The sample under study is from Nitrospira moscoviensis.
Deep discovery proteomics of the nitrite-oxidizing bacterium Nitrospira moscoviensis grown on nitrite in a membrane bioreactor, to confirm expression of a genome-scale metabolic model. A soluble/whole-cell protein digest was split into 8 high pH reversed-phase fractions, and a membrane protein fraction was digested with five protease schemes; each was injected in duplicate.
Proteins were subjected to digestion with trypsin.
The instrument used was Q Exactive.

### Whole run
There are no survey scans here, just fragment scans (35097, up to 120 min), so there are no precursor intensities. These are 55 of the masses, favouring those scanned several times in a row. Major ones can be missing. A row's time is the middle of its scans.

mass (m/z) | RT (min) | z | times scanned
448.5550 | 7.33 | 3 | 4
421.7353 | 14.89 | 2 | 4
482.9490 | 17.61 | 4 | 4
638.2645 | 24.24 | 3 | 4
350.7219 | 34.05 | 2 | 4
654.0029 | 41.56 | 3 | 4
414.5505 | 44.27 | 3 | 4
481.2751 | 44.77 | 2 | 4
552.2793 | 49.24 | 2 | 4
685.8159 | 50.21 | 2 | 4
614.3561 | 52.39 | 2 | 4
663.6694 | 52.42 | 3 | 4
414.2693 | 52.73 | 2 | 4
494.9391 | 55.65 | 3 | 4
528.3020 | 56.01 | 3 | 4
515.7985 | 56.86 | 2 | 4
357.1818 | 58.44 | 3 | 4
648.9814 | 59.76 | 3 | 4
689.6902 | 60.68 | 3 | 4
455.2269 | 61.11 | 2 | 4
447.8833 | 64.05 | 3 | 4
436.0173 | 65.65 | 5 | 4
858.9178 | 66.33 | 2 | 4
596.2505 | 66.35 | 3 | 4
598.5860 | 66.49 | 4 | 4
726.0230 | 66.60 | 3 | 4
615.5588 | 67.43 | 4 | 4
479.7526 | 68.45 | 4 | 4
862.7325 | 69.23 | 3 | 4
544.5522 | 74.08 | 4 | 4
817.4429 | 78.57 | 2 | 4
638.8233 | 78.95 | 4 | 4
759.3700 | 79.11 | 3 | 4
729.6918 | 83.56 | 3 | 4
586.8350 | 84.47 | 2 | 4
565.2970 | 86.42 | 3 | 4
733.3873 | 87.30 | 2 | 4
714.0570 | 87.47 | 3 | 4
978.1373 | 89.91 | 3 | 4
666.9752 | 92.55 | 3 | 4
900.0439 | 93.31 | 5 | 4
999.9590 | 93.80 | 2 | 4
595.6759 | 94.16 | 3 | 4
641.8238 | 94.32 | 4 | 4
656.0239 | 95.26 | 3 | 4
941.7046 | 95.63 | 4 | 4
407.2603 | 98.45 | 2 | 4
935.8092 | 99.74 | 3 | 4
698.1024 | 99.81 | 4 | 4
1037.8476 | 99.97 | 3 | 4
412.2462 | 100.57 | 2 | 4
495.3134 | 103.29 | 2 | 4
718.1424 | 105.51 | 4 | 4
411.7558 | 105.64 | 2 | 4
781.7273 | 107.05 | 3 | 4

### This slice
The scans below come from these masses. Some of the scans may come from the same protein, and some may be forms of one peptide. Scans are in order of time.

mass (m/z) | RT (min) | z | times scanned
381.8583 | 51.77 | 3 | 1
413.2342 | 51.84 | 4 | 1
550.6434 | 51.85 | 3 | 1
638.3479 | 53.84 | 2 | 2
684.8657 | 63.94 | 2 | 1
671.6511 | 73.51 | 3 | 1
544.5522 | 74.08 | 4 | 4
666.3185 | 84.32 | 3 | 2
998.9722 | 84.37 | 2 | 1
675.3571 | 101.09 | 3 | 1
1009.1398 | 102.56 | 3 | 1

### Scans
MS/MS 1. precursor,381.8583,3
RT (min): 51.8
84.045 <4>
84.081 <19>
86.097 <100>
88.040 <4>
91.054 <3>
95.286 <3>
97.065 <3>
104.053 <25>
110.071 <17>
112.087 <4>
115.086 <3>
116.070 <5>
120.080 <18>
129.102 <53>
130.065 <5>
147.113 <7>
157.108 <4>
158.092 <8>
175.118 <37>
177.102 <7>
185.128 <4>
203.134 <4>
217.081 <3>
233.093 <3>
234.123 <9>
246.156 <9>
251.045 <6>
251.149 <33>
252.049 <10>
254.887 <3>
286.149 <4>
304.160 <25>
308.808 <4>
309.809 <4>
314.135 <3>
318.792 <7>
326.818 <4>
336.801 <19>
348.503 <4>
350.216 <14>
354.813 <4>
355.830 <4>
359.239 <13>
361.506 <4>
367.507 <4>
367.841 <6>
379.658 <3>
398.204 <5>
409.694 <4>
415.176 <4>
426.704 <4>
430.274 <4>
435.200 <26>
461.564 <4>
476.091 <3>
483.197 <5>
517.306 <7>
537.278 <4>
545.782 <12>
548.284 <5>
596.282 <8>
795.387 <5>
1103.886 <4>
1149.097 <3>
Fragment matches:
mz,ion
86.097,imm(L/I)
175.118,y1
251.149,b2
435.200,y3
304.160,y2
104.053,imm(M)
110.071,imm(H)
350.216,b3
596.282,b5
158.092,y1-NH3
548.284,y4
483.197,int(HVMD)
84.045,imm(E-H2O)
286.149,y2-H2O
88.040,imm(D)
112.087,imm(R-NH3)
157.108,y1-H2O
Proposed peptides:
  LHVMDLMER (confidence 0.99)

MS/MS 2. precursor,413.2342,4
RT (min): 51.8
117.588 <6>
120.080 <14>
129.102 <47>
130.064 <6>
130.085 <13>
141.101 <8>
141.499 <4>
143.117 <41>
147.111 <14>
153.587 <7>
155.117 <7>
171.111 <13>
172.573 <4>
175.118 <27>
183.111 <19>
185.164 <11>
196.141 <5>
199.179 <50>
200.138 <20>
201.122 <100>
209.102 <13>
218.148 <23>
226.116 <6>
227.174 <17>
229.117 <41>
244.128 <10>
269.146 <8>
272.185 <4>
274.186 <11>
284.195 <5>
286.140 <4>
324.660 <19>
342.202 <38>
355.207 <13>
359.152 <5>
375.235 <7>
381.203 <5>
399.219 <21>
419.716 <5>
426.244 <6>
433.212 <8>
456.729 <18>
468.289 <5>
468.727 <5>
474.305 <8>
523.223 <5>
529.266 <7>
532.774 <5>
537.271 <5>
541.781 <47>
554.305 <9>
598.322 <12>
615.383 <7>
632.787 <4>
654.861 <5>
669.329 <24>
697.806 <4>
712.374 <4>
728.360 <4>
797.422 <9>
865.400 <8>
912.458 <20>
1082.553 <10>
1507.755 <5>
Fragment matches:
mz,ion
201.122,y2-NH3
199.179,a2
541.781,y10++
129.102,y1-H2O
229.117,int(LD)
143.117,int(LG-CO)
342.202,b3
669.329,y6
218.148,y2
399.219,y7++
200.138,y2-H2O
456.729,y8++
227.174,b2
147.111,y1
209.102,int(AH)
355.207,y3
171.111,int(LG)
130.085,y1-NH3
598.322,y11++
244.128,int(DK)
1082.553,y10
797.422,y7
554.305,y5
426.244,y4
284.195,int(LLG)
532.774,y10-H2O++
537.271,y5-NH3
359.152,int(DKD)
654.861,y12++
286.140,int(GID)
712.374,y13++
Proposed peptides:
  ILDLLGIDKDQAHAK (confidence 0.99)

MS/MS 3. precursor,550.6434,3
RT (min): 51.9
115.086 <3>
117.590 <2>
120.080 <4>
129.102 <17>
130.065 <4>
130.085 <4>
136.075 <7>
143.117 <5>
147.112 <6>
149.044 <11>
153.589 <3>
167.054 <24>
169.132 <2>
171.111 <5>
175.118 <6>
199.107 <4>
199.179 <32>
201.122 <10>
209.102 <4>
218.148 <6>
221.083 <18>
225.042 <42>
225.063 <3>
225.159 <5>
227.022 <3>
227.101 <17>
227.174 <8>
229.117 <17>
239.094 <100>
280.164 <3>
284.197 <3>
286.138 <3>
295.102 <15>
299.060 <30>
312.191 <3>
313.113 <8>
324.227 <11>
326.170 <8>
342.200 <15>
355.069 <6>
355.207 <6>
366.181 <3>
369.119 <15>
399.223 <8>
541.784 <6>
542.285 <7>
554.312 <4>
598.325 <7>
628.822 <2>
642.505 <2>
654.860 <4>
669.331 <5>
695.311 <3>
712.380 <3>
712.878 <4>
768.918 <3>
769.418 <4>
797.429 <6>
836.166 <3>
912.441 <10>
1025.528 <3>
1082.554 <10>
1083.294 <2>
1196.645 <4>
The same neutral mass as scan 2, in a different charge state and at about the same time. Recurring here: that scan's y6, y7, y7++, y10, y10++, y11++, y12++ and y13++.
Fragment matches:
mz,ion
199.179,a2
129.102,y1-H2O
342.200,b3
201.122,y2-NH3
1082.554,y10
912.441,y8
326.170,y6-H2O++
227.174,b2
399.223,y7++
542.285,y10++ isotope
598.325,y11++
218.148,y2
541.784,y10++
797.429,y7
147.112,y1
355.207,y3
669.331,y6
712.878,y13++ isotope
769.418,y14++ isotope
130.085,y1-NH3
654.860,y12++
554.312,y5
712.380,y13++
284.197,int(LLG)
768.918,y14++
1025.528,y9
286.138,int(GID)
Proposed peptides:
  ILDLLGIDKDQAHAK (confidence 0.99)

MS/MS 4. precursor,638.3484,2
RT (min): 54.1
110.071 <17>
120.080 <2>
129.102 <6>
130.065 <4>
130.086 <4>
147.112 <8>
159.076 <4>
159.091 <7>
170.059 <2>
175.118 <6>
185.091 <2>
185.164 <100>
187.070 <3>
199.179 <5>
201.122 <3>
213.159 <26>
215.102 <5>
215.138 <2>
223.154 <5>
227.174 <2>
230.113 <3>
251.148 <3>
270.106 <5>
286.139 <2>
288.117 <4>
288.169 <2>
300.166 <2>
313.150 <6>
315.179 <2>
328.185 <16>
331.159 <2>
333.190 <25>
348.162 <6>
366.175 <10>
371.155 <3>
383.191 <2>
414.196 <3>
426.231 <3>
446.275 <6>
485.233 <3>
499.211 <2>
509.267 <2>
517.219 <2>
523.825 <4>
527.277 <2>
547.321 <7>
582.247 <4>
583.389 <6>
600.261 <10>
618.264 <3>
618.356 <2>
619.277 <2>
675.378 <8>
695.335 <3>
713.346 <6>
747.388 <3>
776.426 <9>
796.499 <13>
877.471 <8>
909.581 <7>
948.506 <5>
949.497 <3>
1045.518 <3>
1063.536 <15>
Fragment matches:
mz,ion
185.164,a2
213.159,b2
333.190,y2
328.185,b3
1063.536,y10
776.426,y7
877.471,y8
675.378,y6
147.112,y1
159.091,imm(W)
547.321,y4
446.275,y3
129.102,y1-H2O
948.506,y9
270.106,int(DAT-H2O)
215.102,int(VD)
159.076,int(TG)
130.086,y1-NH3
288.117,int(DAT)
230.113,int(TGA)
1045.518,y10-H2O
187.070,int(DA)
331.159,int(ATTG)
215.138,int(TI)
618.356,y5
300.166,int(IW)
286.139,int(VDA)
315.179,y2-H2O
Proposed peptides:
  LVDATTGATIWK (confidence 0.99)

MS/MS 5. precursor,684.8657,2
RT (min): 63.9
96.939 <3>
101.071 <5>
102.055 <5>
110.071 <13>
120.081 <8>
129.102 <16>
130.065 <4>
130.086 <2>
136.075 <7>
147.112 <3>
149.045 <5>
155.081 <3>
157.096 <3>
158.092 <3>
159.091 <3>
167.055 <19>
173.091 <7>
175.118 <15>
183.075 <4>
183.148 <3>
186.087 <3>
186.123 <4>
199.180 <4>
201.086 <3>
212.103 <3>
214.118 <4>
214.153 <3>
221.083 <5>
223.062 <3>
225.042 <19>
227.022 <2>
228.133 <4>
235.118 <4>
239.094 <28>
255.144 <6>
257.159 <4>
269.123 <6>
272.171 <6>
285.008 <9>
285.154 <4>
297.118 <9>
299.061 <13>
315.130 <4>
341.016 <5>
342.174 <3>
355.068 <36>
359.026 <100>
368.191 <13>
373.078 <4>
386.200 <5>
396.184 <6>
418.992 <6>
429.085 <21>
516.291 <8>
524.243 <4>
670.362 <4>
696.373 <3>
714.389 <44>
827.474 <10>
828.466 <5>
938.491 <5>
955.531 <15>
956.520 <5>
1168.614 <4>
Fragment matches:
mz,ion
714.389,y6
175.118,y1
955.531,y8
827.474,y7
297.118,b4-H2O
516.291,y4
120.081,imm(F)
173.091,a2
272.171,y2
255.144,y2-NH3
396.184,b5-H2O
102.055,a1
101.071,imm(Q)
285.154,int(GVQ)
524.243,b6-H2O
315.130,b4
183.075,b2-H2O
214.118,int(GGV)
696.373,y6-H2O
158.092,y1-NH3
342.174,int(GGVQ)
186.087,int(AGG)
201.086,b2
Proposed peptides:
  EAGGVQLPTPFPR (confidence 0.99)

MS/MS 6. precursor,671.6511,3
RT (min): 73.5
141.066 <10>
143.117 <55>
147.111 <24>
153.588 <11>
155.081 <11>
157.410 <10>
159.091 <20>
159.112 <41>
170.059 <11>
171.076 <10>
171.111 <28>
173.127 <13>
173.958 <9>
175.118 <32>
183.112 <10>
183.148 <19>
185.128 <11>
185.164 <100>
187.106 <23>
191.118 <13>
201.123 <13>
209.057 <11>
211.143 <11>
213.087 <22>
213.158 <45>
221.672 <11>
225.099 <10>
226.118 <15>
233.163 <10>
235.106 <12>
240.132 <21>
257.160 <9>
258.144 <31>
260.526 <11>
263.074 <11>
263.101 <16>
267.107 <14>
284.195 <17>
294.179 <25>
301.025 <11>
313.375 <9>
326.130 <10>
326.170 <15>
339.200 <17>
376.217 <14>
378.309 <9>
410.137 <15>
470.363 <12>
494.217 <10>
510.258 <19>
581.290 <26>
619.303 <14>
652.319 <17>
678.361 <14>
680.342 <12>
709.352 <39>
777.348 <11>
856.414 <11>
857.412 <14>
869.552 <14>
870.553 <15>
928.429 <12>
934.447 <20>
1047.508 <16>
Fragment matches:
mz,ion
709.352,y7
581.290,y5
294.179,y2
147.111,y1
510.258,y4
652.319,y6
263.101,b2
410.137,b3
235.106,a2
856.414,y8
Proposed peptides:
  FDM[+15.9949]PLHEVTAFGAASEFK (confidence 0.99)

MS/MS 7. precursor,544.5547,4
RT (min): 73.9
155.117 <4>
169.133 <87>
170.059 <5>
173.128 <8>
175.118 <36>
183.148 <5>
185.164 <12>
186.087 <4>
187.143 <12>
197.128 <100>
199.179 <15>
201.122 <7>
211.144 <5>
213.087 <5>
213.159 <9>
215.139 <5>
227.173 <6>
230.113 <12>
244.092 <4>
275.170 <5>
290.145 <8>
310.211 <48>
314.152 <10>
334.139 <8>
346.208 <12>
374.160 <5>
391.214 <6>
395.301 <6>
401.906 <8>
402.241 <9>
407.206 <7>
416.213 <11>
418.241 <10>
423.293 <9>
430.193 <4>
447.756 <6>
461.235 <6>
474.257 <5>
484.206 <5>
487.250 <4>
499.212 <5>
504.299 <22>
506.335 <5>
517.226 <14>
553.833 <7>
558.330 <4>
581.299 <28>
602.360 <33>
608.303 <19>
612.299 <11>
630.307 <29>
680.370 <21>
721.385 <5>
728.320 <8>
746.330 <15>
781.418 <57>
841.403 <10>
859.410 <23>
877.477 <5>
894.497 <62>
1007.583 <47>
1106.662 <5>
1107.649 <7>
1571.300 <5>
Fragment matches:
mz,ion
197.128,int(PV)
169.133,int(PV-CO)
894.497,y7
781.418,y6
310.211,int(IPV)
1007.583,y8
175.118,y1
602.360,y10++
581.299,y4
859.410,b8
504.299,y8++
680.370,y5
199.179,int(II-CO)
746.330,b7
187.143,int(IT-CO)
230.113,b2
185.164,int(VI-CO)
418.241,y3
841.403,b8-H2O
402.241,y10+++ isotope
423.293,int(IIPV)
213.159,int(VI)
173.128,int(SI-CO)
401.906,y10+++
728.320,b7-H2O
290.145,y2
553.833,y9++
201.122,int(SI)
391.214,y6++
227.173,int(II)
447.756,y7++
183.148,int(IP-CO)
211.144,int(IP)
213.087,b2-NH3
1106.662,y9
877.477,y7-NH3
215.139,int(IT)
430.193,int(KEGD)
487.250,b4
Proposed peptides:
  TQKEGDSIIPVIITVYKDR (confidence 0.99)

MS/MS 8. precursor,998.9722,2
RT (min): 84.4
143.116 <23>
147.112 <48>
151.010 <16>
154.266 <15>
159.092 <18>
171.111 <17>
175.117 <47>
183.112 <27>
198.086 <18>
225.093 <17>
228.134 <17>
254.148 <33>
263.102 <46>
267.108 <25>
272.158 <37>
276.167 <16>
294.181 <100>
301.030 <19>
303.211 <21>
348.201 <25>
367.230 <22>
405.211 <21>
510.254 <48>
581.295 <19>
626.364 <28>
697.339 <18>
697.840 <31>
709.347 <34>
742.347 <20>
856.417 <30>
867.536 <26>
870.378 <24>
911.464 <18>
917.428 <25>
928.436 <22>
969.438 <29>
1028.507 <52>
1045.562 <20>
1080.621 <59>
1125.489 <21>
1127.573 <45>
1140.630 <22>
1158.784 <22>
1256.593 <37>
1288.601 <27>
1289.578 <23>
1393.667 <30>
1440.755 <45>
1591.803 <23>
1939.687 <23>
Relative to scan 6, the neutral mass is about 16.00 Da lighter. Shared peaks include scan 6's b2, y1, y2, y4, y5, y7 and y8.
Fragment matches:
mz,ion
294.181,y2
1028.507,y10
510.254,y4
147.112,y1
263.102,b2
1127.573,y11
272.158,int(VTA)
1256.593,y12
709.347,y7
254.148,int(VTA-H2O)
697.840,y13++ isotope
1393.667,y13
856.417,y8
969.438,b8
1288.601,b11
348.201,int(PLH)
267.108,int(HE)
870.378,b7
405.211,y3-H2O
581.295,y5
697.339,y13++
276.167,y2-H2O
Proposed peptides:
  FDMPLHEVTAFGAASEFK (confidence 0.99)

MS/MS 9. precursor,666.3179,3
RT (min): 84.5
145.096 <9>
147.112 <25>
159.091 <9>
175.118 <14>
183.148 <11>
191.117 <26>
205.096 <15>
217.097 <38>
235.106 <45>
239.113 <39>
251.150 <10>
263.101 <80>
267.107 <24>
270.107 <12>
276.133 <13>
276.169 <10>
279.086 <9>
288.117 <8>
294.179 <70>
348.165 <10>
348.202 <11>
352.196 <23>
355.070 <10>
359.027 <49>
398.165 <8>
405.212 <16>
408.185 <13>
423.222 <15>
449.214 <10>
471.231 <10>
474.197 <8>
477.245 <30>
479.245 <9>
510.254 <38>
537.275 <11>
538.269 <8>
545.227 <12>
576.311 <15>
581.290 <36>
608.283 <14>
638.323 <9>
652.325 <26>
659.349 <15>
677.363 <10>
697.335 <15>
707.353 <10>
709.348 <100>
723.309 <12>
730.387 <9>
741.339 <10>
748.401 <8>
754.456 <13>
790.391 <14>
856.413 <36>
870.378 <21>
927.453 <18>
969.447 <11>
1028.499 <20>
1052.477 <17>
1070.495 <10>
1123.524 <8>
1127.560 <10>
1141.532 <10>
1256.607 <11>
The same neutral mass as scan 8, at another charge and at about the same time. The peaks in common include scan 8's y4, y5, y7, y8, y10, y11, y12 and y13++.
Fragment matches:
mz,ion
709.348,y7
263.101,b2
294.179,y2
235.106,a2
239.113,int(HE-CO)
510.254,y4
856.413,y8
581.290,y5
477.245,int(PLHE)
652.325,y6
147.112,y1
267.107,int(HE)
870.378,b7
1028.499,y10
927.453,y9
1052.477,b9-H2O
405.212,y3-H2O
576.311,int(PLHEV)
697.335,y13++
205.096,int(FG)
423.222,y3
276.133,int(AFG)
270.107,int(ASE-H2O)
348.202,int(PLH)
969.447,b8
1256.607,y12
251.150,int(LH)
1127.560,y11
741.339,b6
1141.532,b10
276.169,y2-H2O
1070.495,b9
288.117,int(ASE)
1123.524,b10-H2O
Proposed peptides:
  FDMPLHEVTAFGAASEFK (confidence 0.99)

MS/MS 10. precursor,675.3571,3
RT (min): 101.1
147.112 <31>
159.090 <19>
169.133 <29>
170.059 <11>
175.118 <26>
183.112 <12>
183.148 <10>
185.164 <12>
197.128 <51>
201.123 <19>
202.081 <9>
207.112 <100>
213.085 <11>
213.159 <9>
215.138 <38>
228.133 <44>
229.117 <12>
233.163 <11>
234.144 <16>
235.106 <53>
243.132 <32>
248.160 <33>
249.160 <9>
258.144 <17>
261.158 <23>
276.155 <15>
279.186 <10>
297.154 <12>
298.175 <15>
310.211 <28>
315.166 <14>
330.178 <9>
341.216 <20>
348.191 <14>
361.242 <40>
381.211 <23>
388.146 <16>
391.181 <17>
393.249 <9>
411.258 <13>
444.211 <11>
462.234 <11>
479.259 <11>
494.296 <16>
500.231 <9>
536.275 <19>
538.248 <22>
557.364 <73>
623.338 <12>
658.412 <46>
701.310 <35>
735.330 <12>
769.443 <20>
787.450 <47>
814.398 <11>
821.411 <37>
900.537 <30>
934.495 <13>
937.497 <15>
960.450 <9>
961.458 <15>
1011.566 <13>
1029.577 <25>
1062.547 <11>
Fragment matches:
mz,ion
207.112,a2
557.364,y5
235.106,b2
787.450,y7
658.412,y6
361.242,y3
248.160,y2
147.112,y1
900.537,y8
310.211,int(PVL)
1029.577,y9
769.443,y7-H2O
388.146,int(NSAD)
298.175,int(TPV)
315.166,int(LNS)
348.191,b3
411.258,int(TPVL)
1011.566,y9-H2O
735.330,b7
297.154,int(LNS-H2O)
462.234,b4
279.186,y5++
330.178,b3-H2O
Proposed peptides:
  SFLNSADFLEIETPVLTK (confidence 0.99)

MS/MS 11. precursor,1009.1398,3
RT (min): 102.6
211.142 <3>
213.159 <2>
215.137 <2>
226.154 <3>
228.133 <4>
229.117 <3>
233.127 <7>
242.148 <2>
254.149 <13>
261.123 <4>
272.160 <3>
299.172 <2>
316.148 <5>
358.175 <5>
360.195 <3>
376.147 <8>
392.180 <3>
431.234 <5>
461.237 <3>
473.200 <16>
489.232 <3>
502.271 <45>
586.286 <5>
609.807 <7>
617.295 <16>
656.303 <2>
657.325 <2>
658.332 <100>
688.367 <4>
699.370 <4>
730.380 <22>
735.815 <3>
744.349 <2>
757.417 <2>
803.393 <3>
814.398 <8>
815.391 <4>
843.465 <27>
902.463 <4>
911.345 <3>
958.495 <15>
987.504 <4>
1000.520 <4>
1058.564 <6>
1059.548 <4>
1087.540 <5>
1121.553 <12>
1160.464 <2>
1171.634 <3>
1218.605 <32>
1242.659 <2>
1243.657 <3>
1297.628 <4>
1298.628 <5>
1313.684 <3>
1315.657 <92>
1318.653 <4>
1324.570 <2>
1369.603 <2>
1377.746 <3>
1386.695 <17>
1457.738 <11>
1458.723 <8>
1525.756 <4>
Fragment matches: -
Proposed peptides: unknown

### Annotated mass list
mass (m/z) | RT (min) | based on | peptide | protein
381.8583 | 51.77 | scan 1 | LHVMDLMER | aspS
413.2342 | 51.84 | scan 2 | ILDLLGIDKDQAHAK | aspS
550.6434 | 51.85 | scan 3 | ILDLLGIDKDQAHAK | aspS
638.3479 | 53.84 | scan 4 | LVDATTGATIWK | Lipoprotein (A0A0K2GCM1)
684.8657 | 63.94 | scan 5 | EAGGVQLPTPFPR | aspS
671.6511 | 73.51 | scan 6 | FDM[+15.9949]PLHEVTAFGAASEFK | aspS
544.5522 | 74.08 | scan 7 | TQKEGDSIIPVIITVYKDR | rplK
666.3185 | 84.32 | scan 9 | FDMPLHEVTAFGAASEFK | aspS
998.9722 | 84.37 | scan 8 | FDMPLHEVTAFGAASEFK | aspS
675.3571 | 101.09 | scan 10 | SFLNSADFLEIETPVLTK | aspS
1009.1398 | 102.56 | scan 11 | unknown | -

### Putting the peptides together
- Scans 1, 2, 3, 5, 6, 8, 9 and 10: 5 peptides of Aspartate--tRNA(Asp/Asn) ligase (aspS, A0A0K2GA72). These scans cover residues 155-172, 247-255, 263-275, 294-311 and 499-513 of its 587 residues.